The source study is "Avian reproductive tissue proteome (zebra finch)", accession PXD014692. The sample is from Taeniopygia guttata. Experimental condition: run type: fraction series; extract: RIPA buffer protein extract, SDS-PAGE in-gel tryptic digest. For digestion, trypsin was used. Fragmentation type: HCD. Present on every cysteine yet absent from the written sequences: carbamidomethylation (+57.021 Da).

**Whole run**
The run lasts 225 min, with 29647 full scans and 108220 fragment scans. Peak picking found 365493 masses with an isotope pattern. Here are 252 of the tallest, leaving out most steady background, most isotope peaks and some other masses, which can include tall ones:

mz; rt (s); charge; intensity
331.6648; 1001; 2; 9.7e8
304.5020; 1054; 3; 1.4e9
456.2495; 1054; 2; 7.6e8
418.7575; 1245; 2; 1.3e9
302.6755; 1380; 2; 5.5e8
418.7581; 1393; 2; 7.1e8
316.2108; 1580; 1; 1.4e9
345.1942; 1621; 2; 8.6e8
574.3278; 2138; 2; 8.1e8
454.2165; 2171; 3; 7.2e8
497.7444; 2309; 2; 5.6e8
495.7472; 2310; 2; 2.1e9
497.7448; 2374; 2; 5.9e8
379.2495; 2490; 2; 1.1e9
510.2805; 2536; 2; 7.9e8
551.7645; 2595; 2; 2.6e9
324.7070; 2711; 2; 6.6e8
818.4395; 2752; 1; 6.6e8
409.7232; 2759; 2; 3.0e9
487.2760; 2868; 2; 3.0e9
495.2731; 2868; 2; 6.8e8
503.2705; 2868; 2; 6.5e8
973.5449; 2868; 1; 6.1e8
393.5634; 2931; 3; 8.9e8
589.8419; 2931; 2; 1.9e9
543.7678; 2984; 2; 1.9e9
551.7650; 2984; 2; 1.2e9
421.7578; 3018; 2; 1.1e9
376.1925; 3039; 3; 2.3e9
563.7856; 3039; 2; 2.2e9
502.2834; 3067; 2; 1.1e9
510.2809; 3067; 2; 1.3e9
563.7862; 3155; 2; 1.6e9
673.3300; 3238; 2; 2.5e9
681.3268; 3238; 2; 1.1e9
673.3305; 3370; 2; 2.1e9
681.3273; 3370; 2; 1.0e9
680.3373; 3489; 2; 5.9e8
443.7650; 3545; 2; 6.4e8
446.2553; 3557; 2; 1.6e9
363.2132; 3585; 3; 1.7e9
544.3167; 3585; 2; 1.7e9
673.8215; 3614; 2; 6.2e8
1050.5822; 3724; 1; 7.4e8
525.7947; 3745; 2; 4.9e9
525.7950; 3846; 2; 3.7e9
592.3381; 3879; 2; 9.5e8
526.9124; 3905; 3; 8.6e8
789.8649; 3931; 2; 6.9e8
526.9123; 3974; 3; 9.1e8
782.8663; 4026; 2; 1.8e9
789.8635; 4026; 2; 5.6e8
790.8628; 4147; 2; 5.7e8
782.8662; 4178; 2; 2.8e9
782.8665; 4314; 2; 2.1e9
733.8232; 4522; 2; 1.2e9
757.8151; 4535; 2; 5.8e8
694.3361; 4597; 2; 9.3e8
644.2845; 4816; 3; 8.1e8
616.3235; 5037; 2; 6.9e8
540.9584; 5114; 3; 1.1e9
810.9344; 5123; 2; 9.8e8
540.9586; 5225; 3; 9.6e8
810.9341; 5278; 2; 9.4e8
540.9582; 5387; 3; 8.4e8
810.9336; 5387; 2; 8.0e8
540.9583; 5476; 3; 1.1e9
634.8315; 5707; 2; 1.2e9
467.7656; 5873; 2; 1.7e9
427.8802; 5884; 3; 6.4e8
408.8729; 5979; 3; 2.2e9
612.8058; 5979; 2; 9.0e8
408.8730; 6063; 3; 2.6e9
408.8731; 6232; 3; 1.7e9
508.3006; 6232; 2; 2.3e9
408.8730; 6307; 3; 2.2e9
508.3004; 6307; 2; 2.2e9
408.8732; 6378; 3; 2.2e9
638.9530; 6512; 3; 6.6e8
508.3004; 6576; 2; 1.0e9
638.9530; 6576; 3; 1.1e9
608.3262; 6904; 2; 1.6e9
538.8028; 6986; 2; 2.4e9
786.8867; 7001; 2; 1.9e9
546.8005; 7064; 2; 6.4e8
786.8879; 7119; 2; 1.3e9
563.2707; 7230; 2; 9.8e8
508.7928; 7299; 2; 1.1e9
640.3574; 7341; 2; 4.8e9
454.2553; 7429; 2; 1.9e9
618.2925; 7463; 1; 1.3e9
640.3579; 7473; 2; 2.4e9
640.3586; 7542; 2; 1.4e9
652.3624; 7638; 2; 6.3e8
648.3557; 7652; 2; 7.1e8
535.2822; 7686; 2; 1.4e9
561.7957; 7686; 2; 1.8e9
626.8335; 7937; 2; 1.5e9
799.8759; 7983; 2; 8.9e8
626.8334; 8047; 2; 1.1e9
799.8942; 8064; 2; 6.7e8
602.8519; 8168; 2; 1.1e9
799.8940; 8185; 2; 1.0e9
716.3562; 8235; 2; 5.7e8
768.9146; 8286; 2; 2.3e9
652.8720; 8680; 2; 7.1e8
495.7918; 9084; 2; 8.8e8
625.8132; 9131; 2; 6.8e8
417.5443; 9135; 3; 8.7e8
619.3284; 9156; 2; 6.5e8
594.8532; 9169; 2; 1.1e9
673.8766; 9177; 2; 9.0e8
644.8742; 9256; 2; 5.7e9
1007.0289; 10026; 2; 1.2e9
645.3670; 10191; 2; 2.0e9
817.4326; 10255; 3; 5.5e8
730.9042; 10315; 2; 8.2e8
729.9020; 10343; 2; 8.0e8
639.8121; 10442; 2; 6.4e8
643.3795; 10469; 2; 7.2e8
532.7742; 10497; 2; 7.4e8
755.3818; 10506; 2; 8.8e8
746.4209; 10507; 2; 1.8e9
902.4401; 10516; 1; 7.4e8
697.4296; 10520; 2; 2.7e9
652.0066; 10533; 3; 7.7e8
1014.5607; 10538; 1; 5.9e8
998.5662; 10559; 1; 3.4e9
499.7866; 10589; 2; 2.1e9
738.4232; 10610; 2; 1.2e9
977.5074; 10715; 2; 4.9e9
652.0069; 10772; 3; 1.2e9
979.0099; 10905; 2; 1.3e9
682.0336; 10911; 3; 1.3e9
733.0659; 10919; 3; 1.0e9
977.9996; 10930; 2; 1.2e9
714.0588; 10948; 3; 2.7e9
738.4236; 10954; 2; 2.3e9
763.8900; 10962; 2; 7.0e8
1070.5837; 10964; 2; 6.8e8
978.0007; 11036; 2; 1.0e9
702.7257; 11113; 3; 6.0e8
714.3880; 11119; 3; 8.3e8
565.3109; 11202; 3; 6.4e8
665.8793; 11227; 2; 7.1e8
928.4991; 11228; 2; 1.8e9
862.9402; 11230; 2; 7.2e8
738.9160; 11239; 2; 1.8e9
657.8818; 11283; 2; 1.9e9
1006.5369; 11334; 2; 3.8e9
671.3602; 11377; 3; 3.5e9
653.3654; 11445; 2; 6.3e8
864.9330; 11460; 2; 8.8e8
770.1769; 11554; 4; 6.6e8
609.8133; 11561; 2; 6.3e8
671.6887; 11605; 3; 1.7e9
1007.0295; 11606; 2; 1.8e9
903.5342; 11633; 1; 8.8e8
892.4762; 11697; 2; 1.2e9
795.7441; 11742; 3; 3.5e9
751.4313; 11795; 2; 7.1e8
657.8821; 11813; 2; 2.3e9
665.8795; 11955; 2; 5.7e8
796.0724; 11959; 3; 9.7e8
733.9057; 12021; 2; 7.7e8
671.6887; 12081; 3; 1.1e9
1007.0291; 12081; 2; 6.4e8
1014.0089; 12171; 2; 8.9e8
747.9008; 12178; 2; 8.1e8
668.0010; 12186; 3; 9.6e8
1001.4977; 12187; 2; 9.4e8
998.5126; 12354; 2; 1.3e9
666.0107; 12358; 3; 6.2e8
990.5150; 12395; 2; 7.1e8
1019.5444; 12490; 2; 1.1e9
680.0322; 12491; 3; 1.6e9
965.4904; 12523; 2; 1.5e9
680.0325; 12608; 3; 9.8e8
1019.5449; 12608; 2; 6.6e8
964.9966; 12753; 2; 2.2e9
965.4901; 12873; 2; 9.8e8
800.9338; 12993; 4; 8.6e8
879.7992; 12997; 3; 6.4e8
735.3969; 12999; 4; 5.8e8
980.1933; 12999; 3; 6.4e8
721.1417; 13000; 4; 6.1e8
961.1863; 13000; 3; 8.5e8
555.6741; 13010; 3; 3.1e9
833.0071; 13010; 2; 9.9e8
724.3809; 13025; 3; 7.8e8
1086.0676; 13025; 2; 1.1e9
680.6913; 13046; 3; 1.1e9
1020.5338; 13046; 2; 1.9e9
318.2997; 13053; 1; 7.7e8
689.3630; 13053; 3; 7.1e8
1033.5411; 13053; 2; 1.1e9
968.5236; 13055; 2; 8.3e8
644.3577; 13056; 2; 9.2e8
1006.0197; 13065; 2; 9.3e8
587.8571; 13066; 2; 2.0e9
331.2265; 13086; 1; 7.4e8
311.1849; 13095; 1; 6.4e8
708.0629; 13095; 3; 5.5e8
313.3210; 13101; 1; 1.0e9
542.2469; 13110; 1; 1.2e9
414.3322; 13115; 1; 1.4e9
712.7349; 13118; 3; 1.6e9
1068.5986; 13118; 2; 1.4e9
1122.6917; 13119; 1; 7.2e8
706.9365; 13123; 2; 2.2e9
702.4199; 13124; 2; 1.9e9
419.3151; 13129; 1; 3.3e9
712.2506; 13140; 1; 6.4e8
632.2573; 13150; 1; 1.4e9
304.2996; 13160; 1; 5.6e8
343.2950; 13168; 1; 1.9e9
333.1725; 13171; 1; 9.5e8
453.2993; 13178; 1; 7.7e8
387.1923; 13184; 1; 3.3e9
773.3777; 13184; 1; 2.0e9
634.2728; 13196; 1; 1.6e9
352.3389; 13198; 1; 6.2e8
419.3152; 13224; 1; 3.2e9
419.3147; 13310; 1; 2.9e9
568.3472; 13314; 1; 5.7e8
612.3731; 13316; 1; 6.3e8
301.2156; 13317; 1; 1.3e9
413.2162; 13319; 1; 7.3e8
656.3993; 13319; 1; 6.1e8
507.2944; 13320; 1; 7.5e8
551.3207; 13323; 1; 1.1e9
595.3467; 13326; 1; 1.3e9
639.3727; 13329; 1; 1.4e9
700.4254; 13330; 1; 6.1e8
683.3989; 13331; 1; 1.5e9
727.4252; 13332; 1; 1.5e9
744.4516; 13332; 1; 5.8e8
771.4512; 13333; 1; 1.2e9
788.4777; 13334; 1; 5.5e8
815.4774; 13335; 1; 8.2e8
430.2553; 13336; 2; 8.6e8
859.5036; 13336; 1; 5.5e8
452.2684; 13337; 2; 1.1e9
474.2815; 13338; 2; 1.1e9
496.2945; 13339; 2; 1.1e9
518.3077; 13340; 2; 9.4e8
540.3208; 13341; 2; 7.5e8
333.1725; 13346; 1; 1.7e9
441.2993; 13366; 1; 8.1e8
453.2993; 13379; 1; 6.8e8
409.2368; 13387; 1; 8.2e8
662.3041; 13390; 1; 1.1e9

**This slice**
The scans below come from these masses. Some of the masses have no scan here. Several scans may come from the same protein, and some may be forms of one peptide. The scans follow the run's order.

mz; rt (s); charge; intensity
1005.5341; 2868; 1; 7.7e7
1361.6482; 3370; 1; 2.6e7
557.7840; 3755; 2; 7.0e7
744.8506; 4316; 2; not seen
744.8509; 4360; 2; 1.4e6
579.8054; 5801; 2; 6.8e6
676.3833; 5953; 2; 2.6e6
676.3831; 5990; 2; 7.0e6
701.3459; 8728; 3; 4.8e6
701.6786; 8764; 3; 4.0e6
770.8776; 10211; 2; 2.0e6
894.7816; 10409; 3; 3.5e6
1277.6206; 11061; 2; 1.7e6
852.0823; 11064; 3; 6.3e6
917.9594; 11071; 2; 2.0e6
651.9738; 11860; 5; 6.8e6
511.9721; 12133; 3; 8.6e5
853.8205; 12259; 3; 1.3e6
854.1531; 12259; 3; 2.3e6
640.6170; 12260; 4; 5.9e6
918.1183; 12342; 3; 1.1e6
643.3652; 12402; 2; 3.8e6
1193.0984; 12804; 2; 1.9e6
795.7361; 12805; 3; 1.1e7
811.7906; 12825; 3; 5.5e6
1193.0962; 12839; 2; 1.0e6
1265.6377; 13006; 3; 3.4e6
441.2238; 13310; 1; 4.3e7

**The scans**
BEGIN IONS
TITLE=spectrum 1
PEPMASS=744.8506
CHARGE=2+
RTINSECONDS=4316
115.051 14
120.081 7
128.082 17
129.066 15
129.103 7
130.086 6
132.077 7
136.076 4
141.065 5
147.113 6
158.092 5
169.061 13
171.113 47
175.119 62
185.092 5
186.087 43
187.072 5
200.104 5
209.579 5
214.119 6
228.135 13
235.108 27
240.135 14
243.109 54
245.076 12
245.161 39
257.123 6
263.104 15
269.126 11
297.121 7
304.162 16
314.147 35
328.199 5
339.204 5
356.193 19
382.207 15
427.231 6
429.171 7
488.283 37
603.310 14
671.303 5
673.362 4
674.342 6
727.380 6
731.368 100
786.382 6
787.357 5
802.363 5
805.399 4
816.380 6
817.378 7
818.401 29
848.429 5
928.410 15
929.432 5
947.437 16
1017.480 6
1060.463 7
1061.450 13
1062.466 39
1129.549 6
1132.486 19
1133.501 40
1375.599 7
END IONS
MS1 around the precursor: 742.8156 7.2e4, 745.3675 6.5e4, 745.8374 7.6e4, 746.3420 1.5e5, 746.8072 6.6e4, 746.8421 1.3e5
Likeliest peptide: IGGQADESGADALER [75%]
Marked peaks: 115.051 = int GG, 129.066 = int GA, 158.092 = y1-NH3, 171.113 = b2, 175.119 = y1, 186.087 = int GQ, 187.072 = int AD, 200.104 = int QA, 228.135 = b3, 243.109 = int GGQ, 245.076 = int DE, 257.123 = int GQA, 304.162 = y2, 314.147 = int GGQA, 328.199 = a4, 356.193 = b4, 427.231 = b5, 488.283 = y4, 603.310 = y5, 671.303 = b7, 674.342 = y6, 731.368 = y7, 818.401 = y8, 929.432 = y9-H2O, 947.437 = y9, 1062.466 = y10, 1133.501 = y11, 1375.599 = y14

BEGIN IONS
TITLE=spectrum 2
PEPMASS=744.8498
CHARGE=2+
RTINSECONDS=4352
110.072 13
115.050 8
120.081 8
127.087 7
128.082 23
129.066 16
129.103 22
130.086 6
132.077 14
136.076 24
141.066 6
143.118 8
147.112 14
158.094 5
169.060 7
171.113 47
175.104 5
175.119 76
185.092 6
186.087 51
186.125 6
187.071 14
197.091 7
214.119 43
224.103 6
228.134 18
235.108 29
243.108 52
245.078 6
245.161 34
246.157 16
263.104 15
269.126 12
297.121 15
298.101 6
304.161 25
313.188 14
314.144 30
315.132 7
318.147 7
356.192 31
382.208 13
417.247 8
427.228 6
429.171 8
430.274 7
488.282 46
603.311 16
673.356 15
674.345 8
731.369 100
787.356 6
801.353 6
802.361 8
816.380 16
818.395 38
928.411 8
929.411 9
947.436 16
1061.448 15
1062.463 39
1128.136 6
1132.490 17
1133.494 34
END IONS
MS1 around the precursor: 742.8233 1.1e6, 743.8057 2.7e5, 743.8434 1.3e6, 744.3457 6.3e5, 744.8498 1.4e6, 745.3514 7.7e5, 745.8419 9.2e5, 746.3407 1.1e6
Likeliest peptide: IGGQADESGADALER [75%]
Marked peaks: 115.050 = int GG, 129.066 = int GA, 143.118 = a2, 158.094 = y1-NH3, 171.113 = b2, 175.119 = y1, 186.087 = int GQ, 187.071 = int AD, 228.134 = b3, 243.108 = int GGQ, 245.078 = int DE, 304.161 = y2, 314.144 = int GGQA, 356.192 = b4, 417.247 = y3, 427.228 = b5, 488.282 = y4, 603.311 = y5, 674.345 = y6, 731.369 = y7, 818.395 = y8, 947.436 = y9, 1062.463 = y10, 1133.494 = y11

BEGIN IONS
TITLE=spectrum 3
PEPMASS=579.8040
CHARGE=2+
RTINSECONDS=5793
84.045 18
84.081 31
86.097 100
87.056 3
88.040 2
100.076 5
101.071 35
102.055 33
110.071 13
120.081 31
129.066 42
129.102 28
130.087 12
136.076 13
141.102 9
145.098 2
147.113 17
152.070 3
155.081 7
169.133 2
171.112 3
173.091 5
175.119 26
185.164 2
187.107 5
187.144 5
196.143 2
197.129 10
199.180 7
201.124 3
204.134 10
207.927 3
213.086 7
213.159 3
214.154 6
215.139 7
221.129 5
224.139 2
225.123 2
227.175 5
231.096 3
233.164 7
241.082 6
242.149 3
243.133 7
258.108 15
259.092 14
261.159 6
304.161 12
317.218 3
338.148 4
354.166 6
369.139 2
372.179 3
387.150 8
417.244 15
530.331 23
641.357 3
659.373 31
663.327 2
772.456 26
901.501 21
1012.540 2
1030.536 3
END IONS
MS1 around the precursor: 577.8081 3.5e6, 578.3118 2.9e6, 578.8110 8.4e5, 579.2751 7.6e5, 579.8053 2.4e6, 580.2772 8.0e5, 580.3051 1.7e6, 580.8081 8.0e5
Likeliest peptide: GAEELELLER [99%]
Marked peaks: 84.045 = imm E-H2O, 86.097 = imm L/I, 101.071 = a2, 102.055 = imm E, 129.066 = b2, 175.119 = y1, 199.180 = int LL-CO, 215.139 = int EL-CO, 225.123 = int EL-H2O, 227.175 = int LL, 231.096 = int EE-CO, 241.082 = int EE-H2O, 243.133 = int EL, 258.108 = b3, 259.092 = int EE, 304.161 = y2, 354.166 = int EEL-H2O, 369.139 = b4-H2O, 372.179 = int EEL, 387.150 = b4, 417.244 = y3, 530.331 = y4, 641.357 = y5-H2O, 659.373 = y5, 772.456 = y6, 901.501 = y7, 1012.540 = y8-H2O, 1030.536 = y8

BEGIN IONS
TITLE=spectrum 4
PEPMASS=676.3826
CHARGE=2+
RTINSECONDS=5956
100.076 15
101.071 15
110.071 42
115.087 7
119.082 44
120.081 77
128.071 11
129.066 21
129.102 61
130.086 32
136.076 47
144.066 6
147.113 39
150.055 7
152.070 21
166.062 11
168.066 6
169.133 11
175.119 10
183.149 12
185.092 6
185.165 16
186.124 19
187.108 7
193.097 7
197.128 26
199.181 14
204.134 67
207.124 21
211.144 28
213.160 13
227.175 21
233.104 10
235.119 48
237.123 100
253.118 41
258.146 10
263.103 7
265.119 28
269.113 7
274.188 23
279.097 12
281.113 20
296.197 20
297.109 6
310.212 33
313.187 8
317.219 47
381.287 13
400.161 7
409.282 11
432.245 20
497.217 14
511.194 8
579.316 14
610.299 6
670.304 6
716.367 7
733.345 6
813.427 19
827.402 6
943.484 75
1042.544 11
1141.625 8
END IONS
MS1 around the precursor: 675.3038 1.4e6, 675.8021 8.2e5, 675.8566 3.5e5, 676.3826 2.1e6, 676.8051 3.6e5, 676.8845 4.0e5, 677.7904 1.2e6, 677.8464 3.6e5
Likeliest peptide: LPVVPLQESDVR [99%]
Marked peaks: 101.071 = imm Q, 175.119 = y1, 183.149 = a2, 211.144 = b2, 274.188 = y2, 310.212 = b3, 381.287 = a4, 409.282 = b4, 733.345 = y6, 943.484 = y8, 1042.544 = y9, 1141.625 = y10

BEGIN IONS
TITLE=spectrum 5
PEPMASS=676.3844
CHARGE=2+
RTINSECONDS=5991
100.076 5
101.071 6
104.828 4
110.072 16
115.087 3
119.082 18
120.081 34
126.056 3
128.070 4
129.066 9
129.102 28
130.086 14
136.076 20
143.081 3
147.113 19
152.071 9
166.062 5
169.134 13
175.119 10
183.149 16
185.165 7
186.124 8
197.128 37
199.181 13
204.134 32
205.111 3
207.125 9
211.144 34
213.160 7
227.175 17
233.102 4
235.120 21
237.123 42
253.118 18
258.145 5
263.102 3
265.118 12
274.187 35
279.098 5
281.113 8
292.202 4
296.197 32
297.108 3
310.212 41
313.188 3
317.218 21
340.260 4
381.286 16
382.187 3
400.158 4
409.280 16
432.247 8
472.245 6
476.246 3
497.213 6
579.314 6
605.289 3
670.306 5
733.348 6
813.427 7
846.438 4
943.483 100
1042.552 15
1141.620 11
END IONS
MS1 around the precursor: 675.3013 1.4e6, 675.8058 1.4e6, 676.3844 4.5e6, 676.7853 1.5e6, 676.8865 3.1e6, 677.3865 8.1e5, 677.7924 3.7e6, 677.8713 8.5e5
The same precursor as scan 4. Recurring here: scan 4's b3, b4, y1, y2, y6, y8, y9 and y10.
Likeliest peptide: LPVVPLQESDVR [99%]
Marked peaks: 101.071 = imm Q, 175.119 = y1, 183.149 = a2, 211.144 = b2, 274.187 = y2, 292.202 = b3-H2O, 296.197 = int PVV, 310.212 = b3, 381.286 = a4, 409.280 = b4, 472.245 = y8++, 476.246 = y4, 605.289 = y5, 670.306 = int PLQESD, 733.348 = y6, 846.438 = y7, 943.483 = y8, 1042.552 = y9, 1141.620 = y10

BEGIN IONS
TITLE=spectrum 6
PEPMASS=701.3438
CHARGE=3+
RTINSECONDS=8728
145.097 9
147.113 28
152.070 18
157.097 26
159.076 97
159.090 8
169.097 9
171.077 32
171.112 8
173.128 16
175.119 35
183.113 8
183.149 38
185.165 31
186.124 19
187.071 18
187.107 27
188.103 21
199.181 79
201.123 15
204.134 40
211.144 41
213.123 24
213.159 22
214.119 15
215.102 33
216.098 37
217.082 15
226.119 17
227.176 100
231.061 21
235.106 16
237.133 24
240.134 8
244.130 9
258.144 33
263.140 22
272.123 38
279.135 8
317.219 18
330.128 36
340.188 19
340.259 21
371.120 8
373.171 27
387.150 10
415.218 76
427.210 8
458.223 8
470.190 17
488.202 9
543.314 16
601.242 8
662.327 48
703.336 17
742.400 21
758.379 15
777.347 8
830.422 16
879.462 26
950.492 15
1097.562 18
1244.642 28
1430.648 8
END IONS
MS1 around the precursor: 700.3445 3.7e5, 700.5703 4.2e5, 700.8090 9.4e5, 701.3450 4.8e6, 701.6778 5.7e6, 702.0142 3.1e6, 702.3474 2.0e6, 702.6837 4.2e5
Likeliest peptide: TGVDDVDGVFFAHAQKPLEG [99%]
Marked peaks: 159.076 = b2, 187.071 = y2-H2O, 240.134 = b3-H2O, 258.144 = b3, 272.123 = int GVD, 330.128 = int VDD, 340.188 = int PLE, 373.171 = b4, 387.150 = int GVDD, 415.218 = y4, 427.210 = int FAHA, 470.190 = b5-H2O, 488.202 = b5, 543.314 = y5, 742.400 = y7, 758.379 = y14++, 879.462 = y8, 950.492 = y9, 1097.562 = y10, 1244.642 = y11

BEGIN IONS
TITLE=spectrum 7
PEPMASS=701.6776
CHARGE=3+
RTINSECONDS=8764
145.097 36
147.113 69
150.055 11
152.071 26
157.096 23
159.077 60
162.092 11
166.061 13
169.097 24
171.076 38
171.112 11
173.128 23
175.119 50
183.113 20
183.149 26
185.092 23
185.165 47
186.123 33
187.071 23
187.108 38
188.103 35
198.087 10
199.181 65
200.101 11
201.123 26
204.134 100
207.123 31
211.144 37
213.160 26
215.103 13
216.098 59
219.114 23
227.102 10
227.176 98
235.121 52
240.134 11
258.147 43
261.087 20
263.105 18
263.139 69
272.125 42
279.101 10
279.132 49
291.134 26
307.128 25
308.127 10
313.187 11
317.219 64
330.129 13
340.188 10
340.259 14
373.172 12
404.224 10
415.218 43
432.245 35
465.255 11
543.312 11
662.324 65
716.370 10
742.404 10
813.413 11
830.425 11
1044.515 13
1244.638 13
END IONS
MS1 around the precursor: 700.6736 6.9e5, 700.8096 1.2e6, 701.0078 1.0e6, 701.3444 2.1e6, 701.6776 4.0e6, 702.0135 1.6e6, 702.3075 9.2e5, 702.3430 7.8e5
Likeliest peptide: TGVDDVDGVFFAHAQKPLEG as its M+1 isotope [90%]
Marked peaks: 159.077 = b2, 187.071 = y2-H2O, 240.134 = b3-H2O, 258.147 = b3, 373.172 = b4, 415.218 = y4, 543.312 = y5, 742.404 = y7, 1244.638 = y11

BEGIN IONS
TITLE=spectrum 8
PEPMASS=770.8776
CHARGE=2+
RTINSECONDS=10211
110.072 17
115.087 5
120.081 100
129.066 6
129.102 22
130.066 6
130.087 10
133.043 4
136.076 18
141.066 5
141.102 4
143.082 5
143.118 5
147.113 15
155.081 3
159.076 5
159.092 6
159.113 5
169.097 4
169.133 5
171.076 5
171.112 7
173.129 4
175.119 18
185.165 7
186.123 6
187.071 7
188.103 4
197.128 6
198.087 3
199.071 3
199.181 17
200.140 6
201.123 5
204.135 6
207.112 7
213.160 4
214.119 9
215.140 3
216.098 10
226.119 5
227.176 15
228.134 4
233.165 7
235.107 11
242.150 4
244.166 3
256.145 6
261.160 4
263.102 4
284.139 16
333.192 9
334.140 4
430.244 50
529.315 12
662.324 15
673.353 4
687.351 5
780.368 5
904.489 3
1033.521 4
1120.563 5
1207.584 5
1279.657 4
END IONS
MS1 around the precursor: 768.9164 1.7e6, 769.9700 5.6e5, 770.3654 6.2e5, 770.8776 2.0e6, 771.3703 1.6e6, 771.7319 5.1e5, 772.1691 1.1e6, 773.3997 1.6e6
Likeliest peptide: ADFSSEEFVVPWK [90%]
Marked peaks: 120.081 = imm F, 129.102 = y1-H2O, 130.087 = y1-NH3, 147.113 = y1, 159.076 = a2, 159.092 = imm W, 187.071 = b2, 333.192 = y2, 334.140 = b3, 430.244 = y3, 529.315 = y4, 904.489 = y7, 1033.521 = y8, 1120.563 = y9, 1207.584 = y10

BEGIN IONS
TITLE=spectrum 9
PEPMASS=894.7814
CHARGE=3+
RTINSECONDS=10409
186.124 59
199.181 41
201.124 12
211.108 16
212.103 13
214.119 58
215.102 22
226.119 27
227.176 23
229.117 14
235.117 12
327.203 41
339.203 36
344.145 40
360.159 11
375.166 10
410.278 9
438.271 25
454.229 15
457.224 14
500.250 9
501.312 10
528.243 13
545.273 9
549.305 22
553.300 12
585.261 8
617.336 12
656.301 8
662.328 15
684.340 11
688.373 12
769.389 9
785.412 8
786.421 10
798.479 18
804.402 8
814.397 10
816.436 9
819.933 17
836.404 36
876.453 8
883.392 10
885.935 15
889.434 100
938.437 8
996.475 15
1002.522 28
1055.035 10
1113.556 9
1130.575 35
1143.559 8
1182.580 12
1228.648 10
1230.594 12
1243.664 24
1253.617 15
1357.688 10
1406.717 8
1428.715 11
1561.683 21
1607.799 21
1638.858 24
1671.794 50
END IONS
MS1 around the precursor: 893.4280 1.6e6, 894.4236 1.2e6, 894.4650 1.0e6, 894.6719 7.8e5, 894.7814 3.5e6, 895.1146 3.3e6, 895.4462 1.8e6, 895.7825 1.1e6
Likeliest peptide: (ac)-SVDLEETDLPLAETEEAPLSPEKK [90%]
Marked peaks: 201.124 = a2, 211.108 = b2-H2O, 229.117 = b2, 344.145 = b3, 457.224 = b4, 501.312 = y4, 798.479 = y7, 819.933 = y15++, 1113.556 = y20++, 1228.648 = y11, 1357.688 = y12, 1428.715 = y13, 1638.858 = y15

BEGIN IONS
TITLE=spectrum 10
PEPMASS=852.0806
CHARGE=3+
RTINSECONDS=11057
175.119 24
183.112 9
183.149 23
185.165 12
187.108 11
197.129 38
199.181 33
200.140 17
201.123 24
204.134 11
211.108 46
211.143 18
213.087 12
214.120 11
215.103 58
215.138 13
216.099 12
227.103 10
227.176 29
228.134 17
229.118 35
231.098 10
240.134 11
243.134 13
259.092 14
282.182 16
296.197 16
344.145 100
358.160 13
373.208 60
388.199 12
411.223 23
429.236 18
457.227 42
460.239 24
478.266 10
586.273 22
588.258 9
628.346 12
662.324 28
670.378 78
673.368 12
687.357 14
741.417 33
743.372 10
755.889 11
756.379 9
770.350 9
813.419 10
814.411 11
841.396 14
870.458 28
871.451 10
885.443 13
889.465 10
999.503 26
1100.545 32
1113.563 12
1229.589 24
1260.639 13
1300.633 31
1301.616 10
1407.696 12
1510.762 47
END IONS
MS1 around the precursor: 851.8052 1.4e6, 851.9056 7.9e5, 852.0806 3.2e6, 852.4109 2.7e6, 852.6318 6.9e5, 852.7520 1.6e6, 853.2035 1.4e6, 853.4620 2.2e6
Relative to scan 9, the neutral mass is about 128.10 Da lighter. Recurring here: scan 9's b2, b3 and b4. Moved by the same mass: scan 9's y4 to 373.208 (y3 here), y7 to 670.378 (y6 here), y11 to 1100.545 (y10 here), y12 to 1229.589 (y11 here), y13 to 1300.633 (y12 here).
Likeliest peptide: (ac)-SVDLEETDLPLAETEEAPLSPEK [99%]
Marked peaks: 183.149 = int LP-CO, 187.108 = y3++, 201.123 = a2, 211.108 = b2-H2O, 211.143 = int LP, 213.087 = int ET-H2O, 215.103 = int VD, 215.138 = int LE-CO, 227.103 = int PE, 229.118 = b2, 231.098 = int ET, 243.134 = int LE, 259.092 = int EE, 282.182 = int PLA, 344.145 = b3, 358.160 = int DLE, 373.208 = y3, 411.223 = int PLAE, 429.236 = a4, 457.227 = b4, 460.239 = y4, 586.273 = b5, 670.378 = y6, 741.417 = y7, 755.889 = y14++, 870.458 = y8, 999.503 = y9, 1100.545 = y10, 1229.589 = y11, 1300.633 = y12, 1510.762 = y14

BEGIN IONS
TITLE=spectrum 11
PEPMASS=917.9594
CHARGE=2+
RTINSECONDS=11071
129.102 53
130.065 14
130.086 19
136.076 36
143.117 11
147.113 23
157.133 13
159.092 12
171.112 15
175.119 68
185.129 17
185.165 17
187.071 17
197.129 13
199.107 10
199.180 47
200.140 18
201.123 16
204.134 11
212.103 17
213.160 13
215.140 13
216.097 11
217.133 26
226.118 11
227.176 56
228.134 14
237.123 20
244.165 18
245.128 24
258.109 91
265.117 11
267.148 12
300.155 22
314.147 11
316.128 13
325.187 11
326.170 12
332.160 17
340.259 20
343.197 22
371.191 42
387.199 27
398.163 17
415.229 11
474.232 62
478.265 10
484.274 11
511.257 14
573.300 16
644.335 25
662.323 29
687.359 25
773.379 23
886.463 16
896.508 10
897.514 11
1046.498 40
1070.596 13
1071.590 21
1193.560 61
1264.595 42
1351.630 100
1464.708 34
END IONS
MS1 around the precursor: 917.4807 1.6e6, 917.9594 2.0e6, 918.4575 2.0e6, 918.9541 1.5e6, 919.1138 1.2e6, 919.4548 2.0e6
Likeliest peptide: ADALLSAFCLEAVSPDR [90%]
Marked peaks: 143.117 = int AV-CO, 157.133 = int AL-CO, 171.112 = int AV, 175.119 = y1, 185.129 = int AL, 187.071 = b2, 199.180 = int LL-CO, 201.123 = int LS, 227.176 = int LL, 258.109 = b3, 300.155 = int DAL, 343.197 = a4, 371.191 = b4, 387.199 = y3, 474.232 = y4, 484.274 = b5, 573.300 = y5, 644.335 = y6, 773.379 = y7, 886.463 = y8, 1046.498 = y9, 1193.560 = y10, 1264.595 = y11, 1351.630 = y12, 1464.708 = y13

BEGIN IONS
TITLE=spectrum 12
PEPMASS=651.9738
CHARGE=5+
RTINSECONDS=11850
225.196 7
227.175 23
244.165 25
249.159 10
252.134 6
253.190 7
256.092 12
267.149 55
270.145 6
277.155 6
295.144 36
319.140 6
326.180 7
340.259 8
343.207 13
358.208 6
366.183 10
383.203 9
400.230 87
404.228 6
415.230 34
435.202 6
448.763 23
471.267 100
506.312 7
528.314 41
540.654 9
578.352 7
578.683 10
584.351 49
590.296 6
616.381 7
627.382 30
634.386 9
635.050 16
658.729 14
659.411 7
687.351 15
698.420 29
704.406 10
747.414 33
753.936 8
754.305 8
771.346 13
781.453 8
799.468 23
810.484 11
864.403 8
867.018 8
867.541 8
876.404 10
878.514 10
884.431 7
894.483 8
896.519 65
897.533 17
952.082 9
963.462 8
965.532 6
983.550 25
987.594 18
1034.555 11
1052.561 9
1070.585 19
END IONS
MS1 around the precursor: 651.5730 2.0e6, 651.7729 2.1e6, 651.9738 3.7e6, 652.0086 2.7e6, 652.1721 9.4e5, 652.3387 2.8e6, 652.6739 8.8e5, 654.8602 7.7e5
Likeliest peptide: ALAHLGNLLRPGGHVLLLGALGESFYLAGPAR as its M+2 isotope [90%]
Marked peaks: 326.180 = y3-NH3, 340.259 = int LLL, 343.207 = y3, 383.203 = y4-NH3, 400.230 = y4, 471.267 = y5, 506.312 = b5, 540.654 = b16+++, 578.352 = b17+++, 578.683 = b17+++ isotope, 584.351 = y6, 635.050 = b19+++, 658.729 = b20+++, 704.406 = b14++, 747.414 = y7, 753.936 = b15++, 810.484 = b16++, 867.018 = b17++, 894.483 = y8, 952.082 = b19++, 983.550 = y19-H2O++, 987.594 = b20++

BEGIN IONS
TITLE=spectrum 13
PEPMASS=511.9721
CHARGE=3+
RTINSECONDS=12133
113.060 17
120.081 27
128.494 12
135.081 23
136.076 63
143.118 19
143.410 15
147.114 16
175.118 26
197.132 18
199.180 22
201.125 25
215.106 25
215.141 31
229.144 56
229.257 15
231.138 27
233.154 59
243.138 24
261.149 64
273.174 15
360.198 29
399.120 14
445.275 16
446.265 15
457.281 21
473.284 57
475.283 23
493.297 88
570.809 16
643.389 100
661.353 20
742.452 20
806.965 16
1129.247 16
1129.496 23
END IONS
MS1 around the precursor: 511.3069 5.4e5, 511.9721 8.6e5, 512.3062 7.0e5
Likeliest peptide: LTVYTTLVGLLNAR [90%]
Marked peaks: 136.076 = imm Y, 175.118 = y1, 197.132 = b2-H2O, 215.141 = b2, 360.198 = y3, 473.284 = y4, 643.389 = y6, 661.353 = b6-H2O, 742.452 = y7

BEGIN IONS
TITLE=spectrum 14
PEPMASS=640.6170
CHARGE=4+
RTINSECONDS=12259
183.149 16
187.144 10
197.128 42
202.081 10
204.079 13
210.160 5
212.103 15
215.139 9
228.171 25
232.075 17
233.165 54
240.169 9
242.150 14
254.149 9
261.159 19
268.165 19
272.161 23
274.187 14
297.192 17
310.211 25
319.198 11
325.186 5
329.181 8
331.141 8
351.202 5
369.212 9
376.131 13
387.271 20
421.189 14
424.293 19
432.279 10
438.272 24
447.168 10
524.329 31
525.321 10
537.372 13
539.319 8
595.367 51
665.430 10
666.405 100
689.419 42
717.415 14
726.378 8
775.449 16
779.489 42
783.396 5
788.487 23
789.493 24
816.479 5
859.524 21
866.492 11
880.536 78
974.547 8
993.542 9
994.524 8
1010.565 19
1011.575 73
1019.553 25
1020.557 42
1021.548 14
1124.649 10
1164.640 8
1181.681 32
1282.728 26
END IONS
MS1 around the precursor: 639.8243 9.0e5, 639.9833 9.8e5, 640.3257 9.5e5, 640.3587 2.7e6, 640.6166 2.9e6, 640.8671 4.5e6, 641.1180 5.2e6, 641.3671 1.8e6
Likeliest peptide: KVPVLQSNSGPGLTGLMTIAAHLVR [99%]
Marked peaks: 187.144 = int LT-CO, 197.128 = int VP, 202.081 = int SN, 210.160 = b2-H2O, 212.103 = int GPG, 215.139 = int LT, 228.171 = b2, 242.150 = int LQ, 254.149 = int GLT-H2O, 268.165 = int PGL, 272.161 = int GLT, 274.187 = y2, 310.211 = int PVL, 325.186 = int GPGL, 329.181 = int LQS, 369.212 = int PGLT, 387.271 = y3, 424.293 = b4, 438.272 = int PVLQ, 524.329 = y4, 537.372 = b5, 539.319 = int PGLTGL, 595.367 = y5, 665.430 = b6, 666.405 = y6, 775.449 = y15++, 779.489 = y7, 880.536 = y8, 993.542 = b10-NH3, 1010.565 = b10, 1011.575 = y9, 1124.649 = y10, 1164.640 = b12, 1181.681 = y11, 1282.728 = y12
Further peaks fit a co-eluting peptide: FLCAVGTVLTAK [z=2] - 261.159 = b2, 319.198 = y3, 421.189 = b3, 432.279 = y4, 689.419 = y7, 788.487 = y8, 859.524 = y9, 1019.553 = y10

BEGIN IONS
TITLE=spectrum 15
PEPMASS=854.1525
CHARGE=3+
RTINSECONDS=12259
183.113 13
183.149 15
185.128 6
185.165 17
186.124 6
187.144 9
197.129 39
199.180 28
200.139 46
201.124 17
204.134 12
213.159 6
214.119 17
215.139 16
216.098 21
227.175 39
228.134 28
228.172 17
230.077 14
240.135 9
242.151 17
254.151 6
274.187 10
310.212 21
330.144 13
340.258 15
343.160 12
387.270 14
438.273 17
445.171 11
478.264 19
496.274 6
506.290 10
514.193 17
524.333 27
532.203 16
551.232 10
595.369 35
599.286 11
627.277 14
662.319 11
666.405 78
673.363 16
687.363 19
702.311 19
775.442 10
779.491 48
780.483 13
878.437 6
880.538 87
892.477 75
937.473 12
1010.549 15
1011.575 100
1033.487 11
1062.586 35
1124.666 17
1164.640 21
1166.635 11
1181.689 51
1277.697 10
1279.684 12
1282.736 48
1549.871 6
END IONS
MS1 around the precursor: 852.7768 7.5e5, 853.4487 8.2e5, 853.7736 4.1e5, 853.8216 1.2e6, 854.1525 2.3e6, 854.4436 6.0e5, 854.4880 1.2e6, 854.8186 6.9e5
Likeliest peptide: KVPVLQSNSGPGLTGLMTIAAHLVR as its M+1 isotope [99%]
Marked peaks: 185.128 = int IA, 185.165 = int VL-CO, 187.144 = int LT-CO, 197.129 = int VP, 204.134 = b4-NH3++, 213.159 = int VL, 215.139 = int LT, 216.098 = int QS, 228.172 = b2, 242.151 = int LQ, 254.151 = y4-NH3++, 274.187 = y2, 310.212 = int PVL, 387.270 = y3, 438.273 = int PVLQ, 506.290 = y9++, 524.333 = y4, 595.369 = y5, 666.405 = y6, 775.442 = y15++, 779.491 = y7, 880.538 = y8, 1010.549 = b10, 1011.575 = y9, 1124.666 = y10, 1164.640 = b12, 1166.635 = y23++, 1181.689 = y11, 1277.697 = b13, 1282.736 = y12, 1549.871 = y15

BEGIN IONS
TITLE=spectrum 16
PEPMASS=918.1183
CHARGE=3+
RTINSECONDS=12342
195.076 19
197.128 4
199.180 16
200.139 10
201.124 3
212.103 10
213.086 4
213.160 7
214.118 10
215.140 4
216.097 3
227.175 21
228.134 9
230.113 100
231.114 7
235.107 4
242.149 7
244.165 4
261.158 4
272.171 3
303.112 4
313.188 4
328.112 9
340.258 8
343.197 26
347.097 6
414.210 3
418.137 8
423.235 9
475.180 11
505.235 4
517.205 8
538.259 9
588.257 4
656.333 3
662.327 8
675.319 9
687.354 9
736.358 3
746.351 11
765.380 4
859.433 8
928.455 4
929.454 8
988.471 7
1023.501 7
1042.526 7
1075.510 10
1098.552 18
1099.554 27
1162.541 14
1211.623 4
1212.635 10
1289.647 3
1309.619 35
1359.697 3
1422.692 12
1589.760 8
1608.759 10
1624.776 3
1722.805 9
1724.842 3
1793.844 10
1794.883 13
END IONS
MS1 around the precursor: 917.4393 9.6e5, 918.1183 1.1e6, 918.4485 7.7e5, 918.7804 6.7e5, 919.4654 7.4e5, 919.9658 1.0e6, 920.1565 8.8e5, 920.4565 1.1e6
Likeliest peptide: TQIVDCAAVANWIFSSELAHDFTR as its M+1 isotope [99%]
Marked peaks: 212.103 = b2-H2O, 213.086 = b2-NH3, 213.160 = int IV, 230.113 = b2, 231.114 = b2 isotope, 235.107 = int FS, 242.149 = int QI, 261.158 = int IF, 303.112 = int CAA, 343.197 = b3, 347.097 = int DCA, 414.210 = int NWI, 418.137 = int DCAA, 423.235 = y3, 538.259 = y4, 675.319 = y5, 746.351 = y6, 859.433 = y7, 988.471 = y8, 1075.510 = y9, 1098.552 = b20-H2O++, 1162.541 = y10, 1309.619 = y11, 1422.692 = y12, 1589.760 = b14, 1608.759 = y13, 1722.805 = y14, 1793.844 = y15

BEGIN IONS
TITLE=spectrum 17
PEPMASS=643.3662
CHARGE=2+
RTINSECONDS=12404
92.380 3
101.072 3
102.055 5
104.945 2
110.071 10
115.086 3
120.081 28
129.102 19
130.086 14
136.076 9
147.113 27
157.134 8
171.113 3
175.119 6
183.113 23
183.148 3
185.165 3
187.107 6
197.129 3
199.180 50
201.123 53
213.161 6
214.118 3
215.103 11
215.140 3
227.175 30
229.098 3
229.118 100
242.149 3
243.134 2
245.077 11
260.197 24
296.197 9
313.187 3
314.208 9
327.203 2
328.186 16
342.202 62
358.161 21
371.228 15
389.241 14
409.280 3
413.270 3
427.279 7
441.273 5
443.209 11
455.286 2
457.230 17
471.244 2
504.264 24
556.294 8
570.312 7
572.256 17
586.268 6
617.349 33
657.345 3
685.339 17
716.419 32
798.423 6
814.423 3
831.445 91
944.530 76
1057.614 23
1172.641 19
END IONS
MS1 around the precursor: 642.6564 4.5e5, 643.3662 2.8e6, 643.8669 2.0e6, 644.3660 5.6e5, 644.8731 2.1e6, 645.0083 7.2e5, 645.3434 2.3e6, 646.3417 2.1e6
Likeliest peptide: LDILDVLDEIK [99%]
Marked peaks: 102.055 = imm E, 129.102 = y1-H2O, 130.086 = y1-NH3, 147.113 = y1, 185.165 = int VL-CO, 187.107 = int DV-CO, 199.180 = int IL-CO, 201.123 = a2, 213.161 = int VL, 215.103 = int DV, 215.140 = int EI-CO, 227.175 = int IL, 229.118 = b2, 243.134 = int EI, 245.077 = int DE, 260.197 = y2, 314.208 = a3, 328.186 = int LDV, 342.202 = b3, 358.161 = int LDE, 371.228 = y3-H2O, 389.241 = y3, 441.273 = int ILDV, 455.286 = b4, 457.230 = int DILD, 471.244 = int LDEI, 504.264 = y4, 570.312 = b5, 617.349 = y5, 716.419 = y6, 814.423 = y7-NH3, 831.445 = y7, 944.530 = y8, 1057.614 = y9, 1172.641 = y10

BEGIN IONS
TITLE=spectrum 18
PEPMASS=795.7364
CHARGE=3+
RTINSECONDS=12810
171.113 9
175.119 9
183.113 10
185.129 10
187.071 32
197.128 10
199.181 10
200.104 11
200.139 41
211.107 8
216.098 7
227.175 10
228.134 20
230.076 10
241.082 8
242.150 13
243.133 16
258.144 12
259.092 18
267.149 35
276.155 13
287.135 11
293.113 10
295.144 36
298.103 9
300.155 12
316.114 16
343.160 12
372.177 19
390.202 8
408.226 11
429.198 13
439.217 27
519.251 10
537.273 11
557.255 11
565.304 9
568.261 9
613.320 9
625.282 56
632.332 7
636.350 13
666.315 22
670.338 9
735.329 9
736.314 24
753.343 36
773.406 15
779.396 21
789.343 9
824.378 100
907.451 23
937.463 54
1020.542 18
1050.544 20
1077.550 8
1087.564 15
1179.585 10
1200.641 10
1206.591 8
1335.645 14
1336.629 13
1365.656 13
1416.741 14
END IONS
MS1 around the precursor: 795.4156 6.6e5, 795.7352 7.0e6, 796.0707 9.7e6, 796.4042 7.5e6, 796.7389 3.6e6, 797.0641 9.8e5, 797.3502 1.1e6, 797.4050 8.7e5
Likeliest peptide: FFLEEIQLGEELLAQGEYEK [99%]
Marked peaks: 171.113 = int LG, 185.129 = int LA, 187.071 = int GE, 199.181 = int LL-CO, 200.104 = int AQ, 211.107 = y3-H2O++, 227.175 = int LL, 241.082 = int EE-H2O, 242.150 = int IQ, 243.133 = int LE, 258.144 = y2-H2O, 259.092 = int EE, 267.149 = a2, 276.155 = y2, 293.113 = int EY, 295.144 = b2, 298.103 = int GEE-H2O, 300.155 = int LGE, 316.114 = int GEE, 372.177 = int LEE, 390.202 = int FLE, 408.226 = b3, 429.198 = int LGEE, 439.217 = y3, 519.251 = b4-H2O, 537.273 = b4, 568.261 = y4, 625.282 = y5, 666.315 = b5, 735.329 = y6-H2O, 736.314 = y6-NH3, 753.343 = y6, 779.396 = b6, 824.378 = y7, 907.451 = b7, 937.463 = y8, 1020.542 = b8, 1050.544 = y9, 1077.550 = b9, 1179.585 = y10, 1206.591 = b10, 1335.645 = b11, 1365.656 = y12

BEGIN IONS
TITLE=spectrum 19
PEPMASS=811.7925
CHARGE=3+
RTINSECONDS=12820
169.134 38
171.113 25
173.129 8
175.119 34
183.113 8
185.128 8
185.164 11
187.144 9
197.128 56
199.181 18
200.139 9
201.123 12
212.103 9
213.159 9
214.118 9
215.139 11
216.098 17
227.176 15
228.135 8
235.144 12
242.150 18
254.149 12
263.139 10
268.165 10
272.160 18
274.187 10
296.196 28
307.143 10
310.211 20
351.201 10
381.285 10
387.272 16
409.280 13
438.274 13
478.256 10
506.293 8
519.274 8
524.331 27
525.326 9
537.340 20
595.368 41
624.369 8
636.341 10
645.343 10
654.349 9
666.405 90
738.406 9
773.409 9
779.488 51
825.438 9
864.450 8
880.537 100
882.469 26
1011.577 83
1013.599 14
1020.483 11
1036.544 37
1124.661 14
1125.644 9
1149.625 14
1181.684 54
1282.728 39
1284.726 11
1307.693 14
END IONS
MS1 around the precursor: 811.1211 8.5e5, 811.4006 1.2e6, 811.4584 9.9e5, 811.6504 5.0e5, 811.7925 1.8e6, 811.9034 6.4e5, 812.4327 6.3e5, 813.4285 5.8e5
Likeliest peptide: VPVLQSNSGPGLTGLMTIAAHLVR as its M+2 isotope [85%] / PVVLQSNSGPGLTGLMTIAAHLVR as its M+2 isotope [10%]
Two adjacent residues could be the other way round.
Marked peaks (best match): 169.134 = a2, 171.113 = int GL, 175.119 = y1, 185.128 = int IA, 185.164 = int VL-CO, 187.144 = int LT-CO, 197.128 = b2, 212.103 = int GPG, 213.159 = int VL, 215.139 = int LT, 216.098 = int QS, 242.150 = int LQ, 254.149 = int GLT-H2O, 268.165 = int PGL, 272.160 = int GLT, 274.187 = y2, 296.196 = b3, 310.211 = int PVL, 381.285 = a4, 387.272 = y3, 409.280 = b4, 438.274 = int PVLQ, 506.293 = y9++, 524.331 = y4, 537.340 = b5, 595.368 = y5, 624.369 = b6, 666.405 = y6, 779.488 = y7, 825.438 = b8, 864.450 = b9-H2O, 880.537 = y8, 882.469 = b9, 1011.577 = y9, 1036.544 = b11, 1124.661 = y10, 1149.625 = b12, 1181.684 = y11, 1282.728 = y12, 1307.693 = b14

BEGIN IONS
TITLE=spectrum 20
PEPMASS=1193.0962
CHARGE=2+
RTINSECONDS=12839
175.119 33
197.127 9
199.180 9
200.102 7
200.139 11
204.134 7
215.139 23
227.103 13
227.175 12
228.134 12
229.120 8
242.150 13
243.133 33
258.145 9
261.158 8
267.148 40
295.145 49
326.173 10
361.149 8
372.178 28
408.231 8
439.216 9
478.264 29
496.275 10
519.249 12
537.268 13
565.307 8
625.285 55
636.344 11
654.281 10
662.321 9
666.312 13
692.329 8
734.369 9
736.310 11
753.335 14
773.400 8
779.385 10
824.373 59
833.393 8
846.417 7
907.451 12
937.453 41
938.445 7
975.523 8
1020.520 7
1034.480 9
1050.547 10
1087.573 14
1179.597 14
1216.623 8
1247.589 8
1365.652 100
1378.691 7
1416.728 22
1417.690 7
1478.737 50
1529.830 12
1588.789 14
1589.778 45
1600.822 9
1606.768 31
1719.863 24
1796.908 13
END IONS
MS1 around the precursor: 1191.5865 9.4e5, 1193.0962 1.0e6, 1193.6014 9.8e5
The same neutral mass as scan 18, in a different charge state and at about the same time. Shared peaks include that scan's y3, y5, y6, y7, y8, y9, y10 and y12.
Likeliest peptide: FFLEEIQLGEELLAQGEYEK [99%]
Marked peaks: 199.180 = int LL-CO, 200.102 = int AQ, 215.139 = int LE-CO, 227.175 = int LL, 242.150 = int IQ, 243.133 = int LE, 258.145 = y2-H2O, 261.158 = int FL, 267.148 = a2, 295.145 = b2, 408.231 = b3, 439.216 = y3, 519.249 = b4-H2O, 537.268 = b4, 625.285 = y5, 666.312 = b5, 736.310 = y6-NH3, 753.335 = y6, 779.385 = b6, 824.373 = y7, 907.451 = b7, 937.453 = y8, 1020.520 = b8, 1050.547 = y9, 1179.597 = y10, 1365.652 = y12, 1478.737 = y13, 1588.789 = y14-H2O, 1589.778 = y14-NH3, 1606.768 = y14, 1719.863 = y15

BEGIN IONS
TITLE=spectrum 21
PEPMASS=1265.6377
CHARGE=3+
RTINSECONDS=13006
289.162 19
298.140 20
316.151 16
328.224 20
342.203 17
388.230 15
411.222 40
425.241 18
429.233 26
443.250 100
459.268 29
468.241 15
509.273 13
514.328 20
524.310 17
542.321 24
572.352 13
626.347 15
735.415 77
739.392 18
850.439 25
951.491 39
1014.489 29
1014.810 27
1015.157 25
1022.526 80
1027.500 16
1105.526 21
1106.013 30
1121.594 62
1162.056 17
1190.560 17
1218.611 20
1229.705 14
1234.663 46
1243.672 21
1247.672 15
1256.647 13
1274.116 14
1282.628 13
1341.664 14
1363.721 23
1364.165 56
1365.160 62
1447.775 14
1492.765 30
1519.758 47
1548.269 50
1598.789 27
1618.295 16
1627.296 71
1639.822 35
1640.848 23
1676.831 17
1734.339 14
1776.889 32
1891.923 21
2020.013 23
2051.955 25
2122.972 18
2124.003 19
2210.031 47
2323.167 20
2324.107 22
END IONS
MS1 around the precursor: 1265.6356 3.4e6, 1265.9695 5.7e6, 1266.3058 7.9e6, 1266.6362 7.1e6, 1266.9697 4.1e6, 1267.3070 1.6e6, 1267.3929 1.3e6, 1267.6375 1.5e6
Likeliest peptide: TLIDVGTGPTIYQLLSACDHFEEIVATDYLAVNR [99%]
Marked peaks: 289.162 = y2, 328.224 = b3, 342.203 = int LID, 388.230 = y3, 425.241 = b4-H2O, 443.250 = b4, 459.268 = y4, 514.328 = a5, 524.310 = b5-H2O, 542.321 = b5, 572.352 = y5, 735.415 = y6, 739.392 = b8-H2O, 850.439 = y7, 951.491 = y8, 1022.526 = y9, 1105.526 = y19++, 1121.594 = y10, 1162.056 = y20++, 1218.611 = y21++, 1274.116 = y22-NH3++, 1282.628 = y22++, 1363.721 = y12, 1364.165 = y23++, 1492.765 = y13, 1519.758 = y26++, 1548.269 = y27++, 1598.789 = y28++, 1618.295 = y29-H2O++, 1627.296 = y29++, 1639.822 = y14, 1676.831 = y30++, 1734.339 = y31++, 1776.889 = y15, 1891.923 = y16, 2051.955 = y17, 2122.972 = y18, 2210.031 = y19

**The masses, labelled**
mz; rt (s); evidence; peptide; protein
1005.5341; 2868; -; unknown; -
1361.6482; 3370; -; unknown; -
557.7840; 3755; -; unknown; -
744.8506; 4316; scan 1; IGGQADESGADALER (uncertain); -
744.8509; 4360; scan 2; IGGQADESGADALER (uncertain); -
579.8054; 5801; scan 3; GAEELELLER; BLOC1S5
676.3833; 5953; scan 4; LPVVPLQESDVR; PNMT
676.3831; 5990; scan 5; LPVVPLQESDVR; PNMT
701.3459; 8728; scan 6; TGVDDVDGVFFAHAQKPLEG; PNMT
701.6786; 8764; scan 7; TGVDDVDGVFFAHAQKPLEG as its M+1 isotope; PNMT
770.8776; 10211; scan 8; ADFSSEEFVVPWK; PNMT
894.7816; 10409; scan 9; (ac)-SVDLEETDLPLAETEEAPLSPEKK; H1.10 linker histone (A0A674HFL1)
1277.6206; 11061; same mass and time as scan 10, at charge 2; (ac)-SVDLEETDLPLAETEEAPLSPEK; H1.10 linker histone (A0A674HFL1)
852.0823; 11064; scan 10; (ac)-SVDLEETDLPLAETEEAPLSPEK; H1.10 linker histone (A0A674HFL1)
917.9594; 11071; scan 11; ADALLSAFCLEAVSPDR; PNMT
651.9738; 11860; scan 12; ALAHLGNLLRPGGHVLLLGALGESFYLAGPAR as its M+2 isotope; PNMT
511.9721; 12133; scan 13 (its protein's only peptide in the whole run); LTVYTTLVGLLNAR; NCBP1 (rests on one peptide)
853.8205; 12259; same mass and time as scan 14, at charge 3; KVPVLQSNSGPGLTGLMTIAAHLVR; BLOC1S5
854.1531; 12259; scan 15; KVPVLQSNSGPGLTGLMTIAAHLVR as its M+1 isotope; BLOC1S5
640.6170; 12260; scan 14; KVPVLQSNSGPGLTGLMTIAAHLVR; BLOC1S5
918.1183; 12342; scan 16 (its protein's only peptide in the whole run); TQIVDCAAVANWIFSSELAHDFTR as its M+1 isotope; NCBP1 (rests on one peptide)
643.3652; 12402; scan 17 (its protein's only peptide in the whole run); LDILDVLDEIK; ADSS1 (rests on one peptide)
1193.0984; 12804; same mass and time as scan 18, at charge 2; FFLEEIQLGEELLAQGEYEK; TOMM20
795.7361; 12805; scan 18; FFLEEIQLGEELLAQGEYEK; TOMM20
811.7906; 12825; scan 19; VPVLQSNSGPGLTGLMTIAAHLVR as its M+2 isotope; BLOC1S5
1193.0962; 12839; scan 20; FFLEEIQLGEELLAQGEYEK; TOMM20
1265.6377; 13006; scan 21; TLIDVGTGPTIYQLLSACDHFEEIVATDYLAVNR; PNMT
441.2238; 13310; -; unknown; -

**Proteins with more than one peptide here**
- Scans 3, 14, 15 and 19: 3 peptides of Biogenesis of lysosome-related organelles complex 1 subunit 5 (BLOC1S5, A0A674HE95). These scans cover residues 7-16 and 33-57 of its 307 residues.
- Scans 4, 5, 6, 7, 8, 11, 12 and 21: 6 peptides of Phenylethanolamine N-methyltransferase (PNMT, H0YVI1). These scans cover residues 60-72, 89-122, 188-204, 210-253 and 277-296 of its 296 residues.
- Scans 9 and 10: 2 peptides of H1.10 linker histone (LOC115496992, A0A674HFL1). These scans cover residues 2-25 of its 215 residues.
- Scans 13 and 16: 2 peptides of Nuclear cap binding protein subunit 1 (NCBP1, H0YTB3). These scans cover residues 82-95 and 610-633 of its 794 residues.